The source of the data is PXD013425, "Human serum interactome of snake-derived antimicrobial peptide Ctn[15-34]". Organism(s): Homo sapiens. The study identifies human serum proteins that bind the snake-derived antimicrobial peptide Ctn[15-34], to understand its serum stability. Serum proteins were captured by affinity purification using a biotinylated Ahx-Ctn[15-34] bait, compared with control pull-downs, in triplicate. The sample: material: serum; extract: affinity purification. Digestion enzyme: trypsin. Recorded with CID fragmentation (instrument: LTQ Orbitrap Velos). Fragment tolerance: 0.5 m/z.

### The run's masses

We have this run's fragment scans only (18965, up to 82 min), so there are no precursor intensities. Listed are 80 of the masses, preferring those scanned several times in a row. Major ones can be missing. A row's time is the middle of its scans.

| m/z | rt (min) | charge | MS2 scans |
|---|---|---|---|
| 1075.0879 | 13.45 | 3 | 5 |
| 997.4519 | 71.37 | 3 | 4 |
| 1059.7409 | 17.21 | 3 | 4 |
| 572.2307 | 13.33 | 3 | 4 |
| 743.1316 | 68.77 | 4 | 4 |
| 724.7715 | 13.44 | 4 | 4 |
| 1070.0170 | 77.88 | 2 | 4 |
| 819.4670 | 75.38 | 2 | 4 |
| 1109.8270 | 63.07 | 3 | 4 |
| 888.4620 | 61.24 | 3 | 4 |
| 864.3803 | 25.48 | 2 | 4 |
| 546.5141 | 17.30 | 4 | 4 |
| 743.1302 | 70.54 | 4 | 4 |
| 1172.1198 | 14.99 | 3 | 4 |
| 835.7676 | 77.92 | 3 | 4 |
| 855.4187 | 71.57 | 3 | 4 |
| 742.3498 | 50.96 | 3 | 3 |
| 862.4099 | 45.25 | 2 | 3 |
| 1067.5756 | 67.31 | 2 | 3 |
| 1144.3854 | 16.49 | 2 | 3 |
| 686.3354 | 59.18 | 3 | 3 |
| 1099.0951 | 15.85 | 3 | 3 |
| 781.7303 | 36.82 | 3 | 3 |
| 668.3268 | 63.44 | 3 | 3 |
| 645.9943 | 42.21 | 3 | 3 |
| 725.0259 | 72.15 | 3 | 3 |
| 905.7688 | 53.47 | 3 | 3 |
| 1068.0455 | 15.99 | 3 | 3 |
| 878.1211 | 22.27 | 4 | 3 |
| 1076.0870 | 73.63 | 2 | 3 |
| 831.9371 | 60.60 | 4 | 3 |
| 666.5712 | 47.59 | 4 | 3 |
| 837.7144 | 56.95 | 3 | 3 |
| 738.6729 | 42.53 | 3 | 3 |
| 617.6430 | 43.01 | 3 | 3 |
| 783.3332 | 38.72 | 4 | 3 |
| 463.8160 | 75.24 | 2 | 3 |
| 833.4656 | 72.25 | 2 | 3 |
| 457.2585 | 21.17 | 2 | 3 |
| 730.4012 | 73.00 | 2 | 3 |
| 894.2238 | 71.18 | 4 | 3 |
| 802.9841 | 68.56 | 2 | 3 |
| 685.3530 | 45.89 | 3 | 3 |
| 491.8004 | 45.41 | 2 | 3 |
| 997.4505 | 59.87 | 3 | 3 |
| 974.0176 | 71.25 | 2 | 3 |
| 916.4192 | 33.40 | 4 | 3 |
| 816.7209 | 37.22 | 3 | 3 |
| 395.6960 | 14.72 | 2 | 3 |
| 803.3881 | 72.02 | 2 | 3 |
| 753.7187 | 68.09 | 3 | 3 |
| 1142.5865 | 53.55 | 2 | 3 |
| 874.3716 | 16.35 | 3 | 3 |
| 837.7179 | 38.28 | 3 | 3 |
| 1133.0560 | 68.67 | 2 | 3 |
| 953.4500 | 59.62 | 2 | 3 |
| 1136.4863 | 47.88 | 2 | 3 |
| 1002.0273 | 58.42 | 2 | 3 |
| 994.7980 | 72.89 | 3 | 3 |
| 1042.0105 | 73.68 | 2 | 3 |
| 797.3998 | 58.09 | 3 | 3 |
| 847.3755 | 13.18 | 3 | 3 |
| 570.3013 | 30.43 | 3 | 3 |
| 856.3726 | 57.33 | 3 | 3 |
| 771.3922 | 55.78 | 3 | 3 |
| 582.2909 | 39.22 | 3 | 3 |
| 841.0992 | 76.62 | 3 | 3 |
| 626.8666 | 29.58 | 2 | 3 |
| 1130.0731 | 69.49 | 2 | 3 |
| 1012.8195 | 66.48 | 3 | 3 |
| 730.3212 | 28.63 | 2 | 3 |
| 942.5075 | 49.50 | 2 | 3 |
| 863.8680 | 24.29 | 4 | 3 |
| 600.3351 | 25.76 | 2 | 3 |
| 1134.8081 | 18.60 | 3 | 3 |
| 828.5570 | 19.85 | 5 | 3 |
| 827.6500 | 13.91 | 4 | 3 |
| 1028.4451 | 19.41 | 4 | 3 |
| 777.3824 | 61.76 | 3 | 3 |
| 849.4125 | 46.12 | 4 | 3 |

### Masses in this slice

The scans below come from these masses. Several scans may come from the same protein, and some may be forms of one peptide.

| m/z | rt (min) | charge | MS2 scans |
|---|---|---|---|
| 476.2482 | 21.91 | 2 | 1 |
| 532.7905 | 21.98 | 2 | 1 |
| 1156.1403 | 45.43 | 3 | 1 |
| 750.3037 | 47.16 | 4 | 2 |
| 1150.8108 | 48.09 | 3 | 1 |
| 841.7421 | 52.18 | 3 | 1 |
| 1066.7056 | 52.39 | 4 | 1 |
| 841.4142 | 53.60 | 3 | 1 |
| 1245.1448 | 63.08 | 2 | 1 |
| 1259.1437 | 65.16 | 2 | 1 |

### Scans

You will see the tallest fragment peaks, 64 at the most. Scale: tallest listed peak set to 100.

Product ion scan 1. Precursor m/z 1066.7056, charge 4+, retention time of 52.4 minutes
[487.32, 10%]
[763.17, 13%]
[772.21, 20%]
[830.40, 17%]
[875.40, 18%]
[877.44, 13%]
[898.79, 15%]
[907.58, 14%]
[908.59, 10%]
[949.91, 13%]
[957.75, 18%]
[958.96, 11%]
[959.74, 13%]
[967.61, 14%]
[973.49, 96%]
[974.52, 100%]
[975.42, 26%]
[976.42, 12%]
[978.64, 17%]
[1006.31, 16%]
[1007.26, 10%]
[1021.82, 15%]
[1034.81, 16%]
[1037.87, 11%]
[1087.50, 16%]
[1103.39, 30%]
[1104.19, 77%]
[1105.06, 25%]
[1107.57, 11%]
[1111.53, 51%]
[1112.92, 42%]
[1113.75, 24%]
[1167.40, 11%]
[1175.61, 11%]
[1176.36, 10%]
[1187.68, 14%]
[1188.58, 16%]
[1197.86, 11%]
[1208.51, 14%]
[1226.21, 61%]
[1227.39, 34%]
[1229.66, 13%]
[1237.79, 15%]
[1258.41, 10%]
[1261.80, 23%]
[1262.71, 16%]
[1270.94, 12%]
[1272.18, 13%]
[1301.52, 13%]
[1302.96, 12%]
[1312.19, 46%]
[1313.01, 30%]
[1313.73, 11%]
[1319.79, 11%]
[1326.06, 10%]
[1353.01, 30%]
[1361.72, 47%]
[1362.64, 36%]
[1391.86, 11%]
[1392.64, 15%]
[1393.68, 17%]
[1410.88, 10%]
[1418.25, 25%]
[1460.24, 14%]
Peaks accounted for: y6 at 877.44, y8 at 1107.57, y9 at 1208.51, y18++ at 1111.53, y19++ at 1175.61, y20++ at 1226.21, y21++ at 1261.80, y22++ at 1312.19, y23++ at 1361.72, y24++ at 1418.25, b7 at 830.40, b10 at 1187.68, b11 at 1301.52, b13++ at 772.21, b16++ at 907.58
Top hit: KC[Carbamidomethyl]DPTEVELDNQIVTATQSNIC[Carbamidomethyl]DEDSATETC[Carbamidomethyl]YTYDR with a sodium ion in place of a proton (+21.982 Da); the site is not settled
Posterior probability: 40%
Other contenders: none of these, probability 60%
Protein: Immunoglobulin J chain (JCHAIN, P01591), if the peptide is right

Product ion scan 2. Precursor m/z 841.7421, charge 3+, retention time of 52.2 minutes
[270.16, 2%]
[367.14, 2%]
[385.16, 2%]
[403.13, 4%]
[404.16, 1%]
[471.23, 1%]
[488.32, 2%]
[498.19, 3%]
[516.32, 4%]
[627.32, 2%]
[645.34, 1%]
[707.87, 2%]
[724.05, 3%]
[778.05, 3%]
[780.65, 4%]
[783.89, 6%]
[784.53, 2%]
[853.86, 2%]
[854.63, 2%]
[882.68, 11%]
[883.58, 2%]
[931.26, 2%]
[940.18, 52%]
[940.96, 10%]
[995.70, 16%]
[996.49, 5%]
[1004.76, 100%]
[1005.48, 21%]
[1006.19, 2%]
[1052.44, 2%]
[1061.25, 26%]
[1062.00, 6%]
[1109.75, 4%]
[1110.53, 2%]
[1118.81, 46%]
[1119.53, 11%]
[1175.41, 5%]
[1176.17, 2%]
Peaks accounted for: y12++ at 724.05, y13++ at 780.65, y14++ at 853.86, y15++ at 882.68, y16++ at 940.18, y17++ at 1004.76, y18++ at 1061.25, y18+++ at 707.87, y19++ at 1118.81, y20++ at 1175.41, y20+++ at 783.89, b4 at 403.13, b5 at 516.32, b6 at 645.34, y19-H2O++ at 1109.75, b4-H2O at 385.16, b5-H2O at 498.19, a5 at 488.32, y17-H2O++ or b18-NH3++ at 995.70
Top hit: SSIDIEN[Deamidated]GFISESQYTYALKEK
Posterior probability: 80%
Other contenders: none of these, probability 20%
Protein: Complement factor H (CFH, P08603), if the peptide is right

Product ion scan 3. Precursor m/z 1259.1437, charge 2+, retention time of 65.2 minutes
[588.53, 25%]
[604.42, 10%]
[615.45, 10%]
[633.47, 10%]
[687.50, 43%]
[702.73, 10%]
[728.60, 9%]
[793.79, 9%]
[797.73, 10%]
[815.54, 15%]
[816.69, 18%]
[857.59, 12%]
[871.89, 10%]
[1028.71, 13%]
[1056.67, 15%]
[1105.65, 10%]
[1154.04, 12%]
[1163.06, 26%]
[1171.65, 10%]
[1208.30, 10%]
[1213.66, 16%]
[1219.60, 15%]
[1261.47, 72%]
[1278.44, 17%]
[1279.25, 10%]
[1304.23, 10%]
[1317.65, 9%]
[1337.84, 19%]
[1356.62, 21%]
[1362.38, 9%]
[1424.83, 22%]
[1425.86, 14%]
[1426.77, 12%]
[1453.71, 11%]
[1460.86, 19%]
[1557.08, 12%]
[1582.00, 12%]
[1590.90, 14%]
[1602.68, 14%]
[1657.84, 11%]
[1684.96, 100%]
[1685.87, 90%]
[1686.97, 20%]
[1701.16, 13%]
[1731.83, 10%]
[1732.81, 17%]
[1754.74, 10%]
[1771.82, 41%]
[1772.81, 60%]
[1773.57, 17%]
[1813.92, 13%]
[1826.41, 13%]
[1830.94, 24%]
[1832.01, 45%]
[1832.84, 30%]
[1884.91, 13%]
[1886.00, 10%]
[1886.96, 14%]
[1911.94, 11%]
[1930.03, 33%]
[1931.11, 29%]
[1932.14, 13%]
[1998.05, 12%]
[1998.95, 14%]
Peaks accounted for: y5 at 588.53, y6 at 687.50, y8 at 857.59, y12 at 1337.84, y13 at 1424.83, y15 at 1684.96, y16 at 1771.82, y17 at 1884.91, y18 at 1998.05, b6 at 633.47, b16 at 1731.83, b17 at 1830.94, b18 at 1930.03, b6-H2O at 615.45, b7-H2O at 728.60, b8-H2O at 815.54, y13 13C at 1425.86, y15 13C at 1685.87, y17 13C at 1886.00, b18 13C at 1931.11, y18 13C at 1998.95
Top hit: YTIAALLSPYSYS[Formyl]TTAVVTNPKE
Posterior probability: 15%
Other contenders: YTIAALLSPYSYST[Formyl]TAVVTNPKE, probability 10%; YTIAALLSPYSYSTT[Formyl]AVVTNPKE, probability 10%; none of these, probability 65%
The fragments leave the site open.
Protein: Transthyretin (TTR, P02766), if the peptide is right

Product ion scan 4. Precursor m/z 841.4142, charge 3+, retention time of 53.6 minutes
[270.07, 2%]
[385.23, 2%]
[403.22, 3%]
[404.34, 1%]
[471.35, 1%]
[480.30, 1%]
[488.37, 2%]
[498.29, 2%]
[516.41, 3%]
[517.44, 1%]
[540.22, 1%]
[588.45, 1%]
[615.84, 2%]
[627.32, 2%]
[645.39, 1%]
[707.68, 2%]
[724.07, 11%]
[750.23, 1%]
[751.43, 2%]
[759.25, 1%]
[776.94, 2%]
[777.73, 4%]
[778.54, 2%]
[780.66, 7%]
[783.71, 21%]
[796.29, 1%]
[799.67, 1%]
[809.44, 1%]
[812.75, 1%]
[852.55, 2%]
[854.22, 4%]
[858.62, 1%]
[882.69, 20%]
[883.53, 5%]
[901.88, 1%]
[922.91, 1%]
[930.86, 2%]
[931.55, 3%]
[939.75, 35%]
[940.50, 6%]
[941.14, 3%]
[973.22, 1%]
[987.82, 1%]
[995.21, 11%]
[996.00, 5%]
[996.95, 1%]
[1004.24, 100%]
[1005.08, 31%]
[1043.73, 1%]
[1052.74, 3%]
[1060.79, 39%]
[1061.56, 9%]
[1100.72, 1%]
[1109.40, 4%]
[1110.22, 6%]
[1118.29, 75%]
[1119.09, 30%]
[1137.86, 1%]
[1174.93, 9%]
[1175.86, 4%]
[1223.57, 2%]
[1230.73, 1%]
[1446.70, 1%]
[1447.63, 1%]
Peaks accounted for: y6 at 751.43, y7 at 852.55, y12++ at 724.07, y13++ at 780.66, y14++ at 854.22, y15++ at 882.69, y16++ at 939.75, y17++ at 1004.24, y18++ at 1060.79, y19++ at 1118.29, y20++ at 1174.93, y20+++ at 783.71, b4 at 403.22, b5 at 516.41, b4-H2O at 385.23, b5-H2O at 498.29, b6-H2O at 627.32, y17-H2O++ or b18-NH3++ at 995.21
Top hit: SSIDIENGFISESQYTYALKEK
Posterior probability: 99%
Other contenders: none in contention
Protein: Complement factor H (CFH, P08603)

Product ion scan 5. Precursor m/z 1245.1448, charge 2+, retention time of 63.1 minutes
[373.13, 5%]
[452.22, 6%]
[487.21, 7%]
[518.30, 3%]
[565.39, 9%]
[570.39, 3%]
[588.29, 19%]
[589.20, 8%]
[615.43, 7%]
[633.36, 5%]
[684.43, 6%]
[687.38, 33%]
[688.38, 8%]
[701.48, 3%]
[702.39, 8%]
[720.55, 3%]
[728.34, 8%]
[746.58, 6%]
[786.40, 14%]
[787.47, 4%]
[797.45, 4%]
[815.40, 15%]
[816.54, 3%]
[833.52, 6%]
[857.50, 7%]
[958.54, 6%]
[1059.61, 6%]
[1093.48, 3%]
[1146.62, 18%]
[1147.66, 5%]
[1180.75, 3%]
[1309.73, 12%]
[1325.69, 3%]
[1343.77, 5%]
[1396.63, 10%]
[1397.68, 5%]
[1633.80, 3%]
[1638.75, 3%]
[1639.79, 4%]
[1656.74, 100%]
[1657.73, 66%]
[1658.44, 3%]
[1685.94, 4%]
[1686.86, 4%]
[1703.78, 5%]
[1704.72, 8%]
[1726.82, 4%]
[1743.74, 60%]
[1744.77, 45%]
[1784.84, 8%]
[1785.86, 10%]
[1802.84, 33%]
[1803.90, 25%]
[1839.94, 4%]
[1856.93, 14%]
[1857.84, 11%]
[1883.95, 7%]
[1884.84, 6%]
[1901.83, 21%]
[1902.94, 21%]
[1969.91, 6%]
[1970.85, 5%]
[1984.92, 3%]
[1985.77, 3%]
Peaks accounted for: y3 at 373.13, y4 at 487.21, y5 at 588.29, y6 at 687.38, y7 at 786.40, y8 at 857.50, y9 at 958.54, y10 at 1059.61, y11 at 1146.62, y12 at 1309.73, y13 at 1396.63, y15 at 1656.74, y16 at 1743.74, y17 at 1856.93, y18 at 1969.91, b6 at 633.36, b7 at 746.58, b8 at 833.52, b10 at 1093.48, b11 at 1180.75, b12 at 1343.77, b16 at 1703.78, b17 at 1802.84, b18 at 1901.83, y5-H2O at 570.39, y15-H2O at 1638.75, y15-NH3 at 1639.79, y16-NH3 at 1726.82, y17-NH3 at 1839.94, b6-H2O at 615.43, b7-H2O at 728.34, b8-H2O at 815.40, b12-H2O at 1325.69, b16-H2O at 1685.94, b17-H2O at 1784.84, b17-NH3 at 1785.86, b18-H2O at 1883.95, b19-H2O at 1984.92, y5 13C at 589.20, y6 13C at 688.38, y7 13C at 787.47, b8-H2O 13C at 816.54, y11 13C at 1147.66, y13 13C at 1397.68, y15 13C at 1657.73, b16-H2O 13C at 1686.86, y16 13C at 1744.77, b17 13C at 1803.90, y17 13C at 1857.84, b18-H2O 13C at 1884.84, b18 13C at 1902.94, y18 13C at 1970.85, b19-H2O 13C at 1985.77
Top hit: YTIAALLSPYSYSTTAVVTNPKE
Posterior probability: 99%
Other contenders: none in contention
Protein: Transthyretin (TTR, P02766)

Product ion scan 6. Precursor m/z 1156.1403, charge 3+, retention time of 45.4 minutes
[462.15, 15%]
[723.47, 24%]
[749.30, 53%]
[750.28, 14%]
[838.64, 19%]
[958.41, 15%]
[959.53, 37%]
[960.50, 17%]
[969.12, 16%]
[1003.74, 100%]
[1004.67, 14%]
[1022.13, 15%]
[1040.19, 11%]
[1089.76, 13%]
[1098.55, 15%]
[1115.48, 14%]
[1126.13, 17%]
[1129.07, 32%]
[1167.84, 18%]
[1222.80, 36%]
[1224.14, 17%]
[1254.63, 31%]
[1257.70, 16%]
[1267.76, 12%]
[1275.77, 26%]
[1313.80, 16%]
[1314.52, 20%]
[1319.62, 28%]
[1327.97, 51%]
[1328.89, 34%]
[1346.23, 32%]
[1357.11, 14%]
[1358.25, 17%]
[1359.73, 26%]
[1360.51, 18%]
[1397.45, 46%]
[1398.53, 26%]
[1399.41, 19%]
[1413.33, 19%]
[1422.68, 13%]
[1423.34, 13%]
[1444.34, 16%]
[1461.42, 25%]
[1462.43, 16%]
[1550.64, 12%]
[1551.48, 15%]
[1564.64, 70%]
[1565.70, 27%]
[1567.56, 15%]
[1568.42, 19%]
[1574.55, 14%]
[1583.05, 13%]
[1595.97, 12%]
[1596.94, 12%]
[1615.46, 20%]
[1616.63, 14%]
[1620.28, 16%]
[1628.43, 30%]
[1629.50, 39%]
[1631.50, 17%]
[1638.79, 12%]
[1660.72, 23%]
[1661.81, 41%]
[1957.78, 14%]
Peaks accounted for: y6 at 749.30, y8 at 959.53, y9 at 1115.48, y12++ at 723.47, y13 at 1574.55, y14++ at 838.64, y17++ at 1003.74, y19++ at 1089.76, y22++ at 1275.77, y23++ at 1357.11, y28++ at 1661.81, b4 at 462.15, b11 at 1346.23, b12 at 1461.42, b14 at 1631.50, b21++ at 1254.63, b23++ at 1359.73, b28++ at 1660.72, y9-NH3 at 1098.55, b12-NH3 at 1444.34, y6 13C at 750.28, y8 13C at 960.50, b12 13C at 1462.43
Top hit: C[Pyro-carbamidomethyl]NM[Oxidation]GYEYSERGDAVC[Carbamidomethyl]TESGWRPLPSC[Carbamidomethyl]EEK
Posterior probability: 65%
Other contenders: none of these, probability 35%
Protein: Complement factor H (CFH, P08603), if the peptide is right

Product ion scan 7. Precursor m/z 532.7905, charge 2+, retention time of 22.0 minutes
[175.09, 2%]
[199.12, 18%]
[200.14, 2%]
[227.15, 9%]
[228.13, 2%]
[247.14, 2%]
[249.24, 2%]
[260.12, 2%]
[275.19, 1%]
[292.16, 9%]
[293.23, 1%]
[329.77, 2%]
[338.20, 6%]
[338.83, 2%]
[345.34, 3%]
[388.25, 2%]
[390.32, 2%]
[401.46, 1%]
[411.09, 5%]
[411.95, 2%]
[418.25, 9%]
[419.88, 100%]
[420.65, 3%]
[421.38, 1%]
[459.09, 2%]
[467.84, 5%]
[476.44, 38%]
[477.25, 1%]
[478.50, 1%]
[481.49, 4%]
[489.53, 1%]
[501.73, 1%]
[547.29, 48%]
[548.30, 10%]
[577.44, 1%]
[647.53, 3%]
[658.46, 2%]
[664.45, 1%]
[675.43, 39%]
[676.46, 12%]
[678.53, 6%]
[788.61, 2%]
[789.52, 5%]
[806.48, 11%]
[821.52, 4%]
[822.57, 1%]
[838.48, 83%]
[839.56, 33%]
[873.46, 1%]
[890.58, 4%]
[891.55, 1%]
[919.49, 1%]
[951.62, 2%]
Peaks accounted for: y1 at 175.09, y3 at 418.25, y4 at 547.29, y5 at 675.43, y5++ at 338.20, y6 at 838.48, y6++ at 419.88, y7++ at 476.44, b2 at 227.15, b3 at 390.32, b5 at 647.53, b7 at 890.58, y6-NH3 at 821.52, a2 at 199.12, y4 13C at 548.30, y5 13C at 676.46, y6-NH3 13C at 822.57, y6 13C at 839.56, b7 13C at 891.55
Top hit: IIYKENER
Posterior probability: 99%
Other contenders: none in contention
Protein: Complement factor H (CFH, P08603)

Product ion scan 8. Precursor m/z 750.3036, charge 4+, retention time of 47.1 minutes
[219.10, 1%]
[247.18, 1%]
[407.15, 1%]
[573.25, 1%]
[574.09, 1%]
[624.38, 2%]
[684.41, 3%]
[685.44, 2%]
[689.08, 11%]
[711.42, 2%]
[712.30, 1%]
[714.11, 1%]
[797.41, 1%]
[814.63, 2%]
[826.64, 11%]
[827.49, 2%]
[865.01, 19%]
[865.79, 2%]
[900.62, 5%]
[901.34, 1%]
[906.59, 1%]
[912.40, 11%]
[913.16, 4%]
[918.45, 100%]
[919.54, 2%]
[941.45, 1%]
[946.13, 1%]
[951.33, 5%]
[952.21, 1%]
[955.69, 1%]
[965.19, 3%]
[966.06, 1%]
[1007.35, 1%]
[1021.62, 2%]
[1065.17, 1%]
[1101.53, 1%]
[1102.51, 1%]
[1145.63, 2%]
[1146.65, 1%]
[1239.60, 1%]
Peaks accounted for: y5 at 624.38, y13++ at 814.63, y15++ at 900.62, y16++ at 965.19, y21+++ at 826.64, y22+++ at 865.01, y23+++ at 918.45, y23-H2O+++ or y23-NH3+++ at 912.40
Top hit: FVC[Carbamidomethyl]N[Deamidated]SGYKIEGDEEMHC[Carbamidomethyl]SDDGFWSK
Posterior probability: 55%
Other contenders: none of these, probability 45%
Protein: Complement factor H (CFH, P08603), if the peptide is right

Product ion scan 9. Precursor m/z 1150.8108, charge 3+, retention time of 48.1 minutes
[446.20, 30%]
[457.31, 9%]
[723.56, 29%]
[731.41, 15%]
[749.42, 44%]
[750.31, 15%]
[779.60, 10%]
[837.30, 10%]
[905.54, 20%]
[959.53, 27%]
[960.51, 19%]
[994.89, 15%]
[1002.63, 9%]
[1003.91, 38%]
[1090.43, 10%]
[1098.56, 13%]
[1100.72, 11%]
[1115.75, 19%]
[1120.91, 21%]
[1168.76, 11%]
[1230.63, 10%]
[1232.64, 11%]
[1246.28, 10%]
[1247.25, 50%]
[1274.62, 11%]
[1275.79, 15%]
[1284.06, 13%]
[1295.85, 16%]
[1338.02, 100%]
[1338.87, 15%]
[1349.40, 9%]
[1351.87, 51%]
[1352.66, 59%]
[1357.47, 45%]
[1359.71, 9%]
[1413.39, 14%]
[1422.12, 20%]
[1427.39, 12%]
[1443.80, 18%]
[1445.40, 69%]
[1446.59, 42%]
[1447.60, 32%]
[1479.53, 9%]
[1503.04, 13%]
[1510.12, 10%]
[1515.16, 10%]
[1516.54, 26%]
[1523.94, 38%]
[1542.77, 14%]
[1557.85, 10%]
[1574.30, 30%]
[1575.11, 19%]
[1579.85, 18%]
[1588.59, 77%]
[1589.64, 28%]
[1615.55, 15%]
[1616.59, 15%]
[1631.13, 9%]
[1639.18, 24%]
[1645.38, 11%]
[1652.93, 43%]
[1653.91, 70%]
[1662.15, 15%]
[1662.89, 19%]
Peaks accounted for: y6 at 749.42, y8 at 959.53, y9 at 1115.75, y22++ at 1275.79, y23++ at 1357.47, y24++ at 1422.12, y25++ at 1503.04, y25+++ at 1002.63, y28++ at 1653.91, b4 at 446.20, b12 at 1445.40, b13 at 1516.54, b14 at 1615.55, b20++ at 1168.76, b23++ at 1351.87, b25++ at 1443.80, b26++ at 1523.94, b27++ at 1588.59, b28++ at 1652.93, y6-H2O at 731.41, y9-NH3 at 1098.56, y28-H2O++ at 1645.38, b12++ or y12++ at 723.56, y6 13C at 750.31, y8 13C at 960.51, b12 13C at 1446.59, b14 13C at 1616.59
Top hit: C[Pyro-carbamidomethyl]NMGYEYSERGDAVC[Carbamidomethyl]TESGWRPLPSC[Carbamidomethyl]EEK
Posterior probability: 85%
Other contenders: none of these, probability 15%
Protein: Complement factor H (CFH, P08603)

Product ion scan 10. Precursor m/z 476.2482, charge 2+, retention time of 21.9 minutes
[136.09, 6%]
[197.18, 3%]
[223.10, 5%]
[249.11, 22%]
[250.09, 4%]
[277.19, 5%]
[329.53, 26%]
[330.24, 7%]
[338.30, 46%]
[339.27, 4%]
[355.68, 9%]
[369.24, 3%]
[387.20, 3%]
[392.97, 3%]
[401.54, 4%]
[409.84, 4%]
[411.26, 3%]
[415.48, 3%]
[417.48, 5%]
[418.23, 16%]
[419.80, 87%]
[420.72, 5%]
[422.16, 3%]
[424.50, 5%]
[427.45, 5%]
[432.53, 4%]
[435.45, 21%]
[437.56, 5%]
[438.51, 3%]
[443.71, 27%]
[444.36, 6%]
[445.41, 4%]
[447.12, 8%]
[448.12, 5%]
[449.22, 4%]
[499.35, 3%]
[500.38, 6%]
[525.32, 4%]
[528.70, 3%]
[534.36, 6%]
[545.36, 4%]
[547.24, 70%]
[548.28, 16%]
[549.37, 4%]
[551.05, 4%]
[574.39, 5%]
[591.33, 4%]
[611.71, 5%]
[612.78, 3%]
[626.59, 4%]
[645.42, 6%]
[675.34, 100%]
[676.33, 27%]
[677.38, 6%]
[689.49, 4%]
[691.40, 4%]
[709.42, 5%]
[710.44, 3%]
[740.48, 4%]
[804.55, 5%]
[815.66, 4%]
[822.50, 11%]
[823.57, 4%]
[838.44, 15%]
Against scan 7, this peptide measures about 113.08 Da lighter. Recurring here: that scan's y3, y4, y5, y5++, y6 and y6++. Moved by the same mass: that scan's b3 to 277.19 (b2 here), b5 to 534.36 (b4 here).
Peaks accounted for: y3 at 418.23, y4 at 547.24, y5 at 675.34, y5++ at 338.30, y6 at 838.44, y6++ at 419.80, b2 at 277.19, b4 at 534.36, b3-H2O at 387.20, a2 at 249.11, immonium Y at 136.09, y4 13C at 548.28, y5 13C at 676.33
Top hit: IYKENER
Posterior probability: 95%
Other contenders: none in contention
Protein: Complement factor H (CFH, P08603)

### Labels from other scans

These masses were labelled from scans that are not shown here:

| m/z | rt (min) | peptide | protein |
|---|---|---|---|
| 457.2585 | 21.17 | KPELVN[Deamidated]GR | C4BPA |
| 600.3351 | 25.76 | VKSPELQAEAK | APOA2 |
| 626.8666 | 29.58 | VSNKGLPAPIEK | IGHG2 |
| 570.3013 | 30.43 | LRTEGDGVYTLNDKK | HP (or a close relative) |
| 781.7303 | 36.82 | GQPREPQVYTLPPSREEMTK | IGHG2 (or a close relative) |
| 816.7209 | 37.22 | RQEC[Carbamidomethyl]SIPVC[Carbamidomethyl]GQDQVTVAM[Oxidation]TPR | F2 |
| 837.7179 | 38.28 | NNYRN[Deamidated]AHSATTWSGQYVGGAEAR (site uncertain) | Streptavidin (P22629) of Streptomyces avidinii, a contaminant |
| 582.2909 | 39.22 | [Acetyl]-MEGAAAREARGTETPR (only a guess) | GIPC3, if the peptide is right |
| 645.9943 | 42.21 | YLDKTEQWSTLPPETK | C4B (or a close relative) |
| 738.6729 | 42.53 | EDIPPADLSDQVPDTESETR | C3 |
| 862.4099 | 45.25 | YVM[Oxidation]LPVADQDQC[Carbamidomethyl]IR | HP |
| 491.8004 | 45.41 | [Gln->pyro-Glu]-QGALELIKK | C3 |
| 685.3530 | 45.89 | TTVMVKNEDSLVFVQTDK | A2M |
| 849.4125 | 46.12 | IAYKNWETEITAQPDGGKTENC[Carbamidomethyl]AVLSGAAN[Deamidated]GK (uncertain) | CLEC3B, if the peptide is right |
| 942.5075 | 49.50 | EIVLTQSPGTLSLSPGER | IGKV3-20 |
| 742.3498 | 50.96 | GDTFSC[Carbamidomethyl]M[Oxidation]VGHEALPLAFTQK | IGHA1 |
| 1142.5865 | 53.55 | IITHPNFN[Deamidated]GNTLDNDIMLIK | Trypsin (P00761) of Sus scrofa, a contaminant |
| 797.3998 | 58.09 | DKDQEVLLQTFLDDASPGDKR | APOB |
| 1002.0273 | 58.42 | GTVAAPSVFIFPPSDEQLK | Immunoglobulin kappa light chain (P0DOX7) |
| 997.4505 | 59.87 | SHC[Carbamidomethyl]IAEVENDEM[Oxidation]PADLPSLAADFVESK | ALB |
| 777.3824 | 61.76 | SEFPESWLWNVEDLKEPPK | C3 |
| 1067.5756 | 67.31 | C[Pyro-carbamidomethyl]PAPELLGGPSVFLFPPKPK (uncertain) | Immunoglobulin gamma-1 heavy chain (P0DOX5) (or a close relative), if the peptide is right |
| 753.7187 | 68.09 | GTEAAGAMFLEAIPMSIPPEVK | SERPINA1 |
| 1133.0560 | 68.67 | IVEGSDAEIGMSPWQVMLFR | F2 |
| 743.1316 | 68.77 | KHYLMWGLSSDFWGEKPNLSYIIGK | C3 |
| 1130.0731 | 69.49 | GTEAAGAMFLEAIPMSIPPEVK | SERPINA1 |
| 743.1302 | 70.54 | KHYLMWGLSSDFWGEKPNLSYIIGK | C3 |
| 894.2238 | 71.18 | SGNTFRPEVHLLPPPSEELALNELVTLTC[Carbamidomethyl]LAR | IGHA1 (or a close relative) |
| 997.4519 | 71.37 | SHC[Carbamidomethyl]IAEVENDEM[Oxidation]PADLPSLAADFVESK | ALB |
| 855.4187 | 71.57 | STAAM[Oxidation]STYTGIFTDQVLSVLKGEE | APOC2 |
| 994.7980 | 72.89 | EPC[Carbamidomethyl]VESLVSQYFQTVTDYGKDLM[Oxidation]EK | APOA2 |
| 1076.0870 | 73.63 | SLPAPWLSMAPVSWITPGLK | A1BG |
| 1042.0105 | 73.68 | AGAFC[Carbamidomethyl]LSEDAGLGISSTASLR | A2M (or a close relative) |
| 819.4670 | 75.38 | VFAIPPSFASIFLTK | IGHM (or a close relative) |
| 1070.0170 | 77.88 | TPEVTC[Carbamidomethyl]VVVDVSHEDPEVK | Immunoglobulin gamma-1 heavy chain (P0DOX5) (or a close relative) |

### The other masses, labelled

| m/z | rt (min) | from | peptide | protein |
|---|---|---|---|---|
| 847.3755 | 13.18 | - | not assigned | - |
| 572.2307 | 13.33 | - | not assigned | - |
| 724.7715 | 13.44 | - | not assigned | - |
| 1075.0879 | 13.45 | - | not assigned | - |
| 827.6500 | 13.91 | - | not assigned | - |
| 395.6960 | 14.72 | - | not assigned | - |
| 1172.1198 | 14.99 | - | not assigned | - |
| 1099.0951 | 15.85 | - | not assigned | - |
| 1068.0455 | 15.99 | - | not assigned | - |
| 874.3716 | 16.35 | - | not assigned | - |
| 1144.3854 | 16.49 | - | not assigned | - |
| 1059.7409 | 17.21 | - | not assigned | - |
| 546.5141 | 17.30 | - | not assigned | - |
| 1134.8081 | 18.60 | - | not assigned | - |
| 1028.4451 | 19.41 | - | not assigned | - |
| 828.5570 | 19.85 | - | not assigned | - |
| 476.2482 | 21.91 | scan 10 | IYKENER | CFH |
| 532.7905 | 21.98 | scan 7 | IIYKENER | CFH |
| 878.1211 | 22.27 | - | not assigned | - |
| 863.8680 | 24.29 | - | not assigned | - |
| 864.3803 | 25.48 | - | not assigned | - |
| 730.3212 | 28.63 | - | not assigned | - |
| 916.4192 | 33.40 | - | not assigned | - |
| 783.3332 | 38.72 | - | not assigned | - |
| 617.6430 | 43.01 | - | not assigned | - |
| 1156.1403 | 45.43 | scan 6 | C[Pyro-carbamidomethyl]NM[Oxidation]GYEYSERGDAVC[Carbamidomethyl]TESGWRPLPSC[Carbamidomethyl]EEK (uncertain) | CFH, if the peptide is right |
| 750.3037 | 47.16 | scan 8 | FVC[Carbamidomethyl]N[Deamidated]SGYKIEGDEEMHC[Carbamidomethyl]SDDGFWSK (uncertain) | CFH, if the peptide is right |
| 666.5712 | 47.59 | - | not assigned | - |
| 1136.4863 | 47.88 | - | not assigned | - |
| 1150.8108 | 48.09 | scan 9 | C[Pyro-carbamidomethyl]NMGYEYSERGDAVC[Carbamidomethyl]TESGWRPLPSC[Carbamidomethyl]EEK | CFH |
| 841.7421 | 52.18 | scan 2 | SSIDIEN[Deamidated]GFISESQYTYALKEK (uncertain) | CFH, if the peptide is right |
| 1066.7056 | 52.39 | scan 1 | KC[Carbamidomethyl]DPTEVELDNQIVTATQSNIC[Carbamidomethyl]DEDSATETC[Carbamidomethyl]YTYDR and a sodium ion in place of a proton (+21.982 Da), position not fixed by the fragments (only a guess) | JCHAIN, if the peptide is right |
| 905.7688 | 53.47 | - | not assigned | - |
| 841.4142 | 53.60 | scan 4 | SSIDIENGFISESQYTYALKEK | CFH |
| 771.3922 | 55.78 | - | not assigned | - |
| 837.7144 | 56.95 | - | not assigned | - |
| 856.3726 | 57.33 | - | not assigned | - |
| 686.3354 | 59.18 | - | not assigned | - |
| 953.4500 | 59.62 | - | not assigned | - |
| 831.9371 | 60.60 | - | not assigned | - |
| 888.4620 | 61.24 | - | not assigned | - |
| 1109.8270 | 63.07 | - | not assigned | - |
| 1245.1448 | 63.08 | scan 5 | YTIAALLSPYSYSTTAVVTNPKE | TTR |
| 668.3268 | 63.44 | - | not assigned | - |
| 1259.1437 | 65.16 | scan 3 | YTIAALLSPYSYS[Formyl]TTAVVTNPKE (only a guess) | TTR, if the peptide is right |
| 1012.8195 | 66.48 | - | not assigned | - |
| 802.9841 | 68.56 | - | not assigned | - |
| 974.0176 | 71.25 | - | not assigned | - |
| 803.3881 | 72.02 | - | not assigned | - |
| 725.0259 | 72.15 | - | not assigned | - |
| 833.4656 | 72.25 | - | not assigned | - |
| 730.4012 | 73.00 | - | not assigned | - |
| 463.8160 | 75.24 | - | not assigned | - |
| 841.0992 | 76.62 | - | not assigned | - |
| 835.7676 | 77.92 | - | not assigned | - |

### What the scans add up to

- Scans 4, 7, 9 and 10: 4 peptides of Complement factor H (CFH, P08603). These scans cover residues 225-232, 237-265 and 451-472 of its 1231 residues. Scans 2, 6 and 8 may belong here too.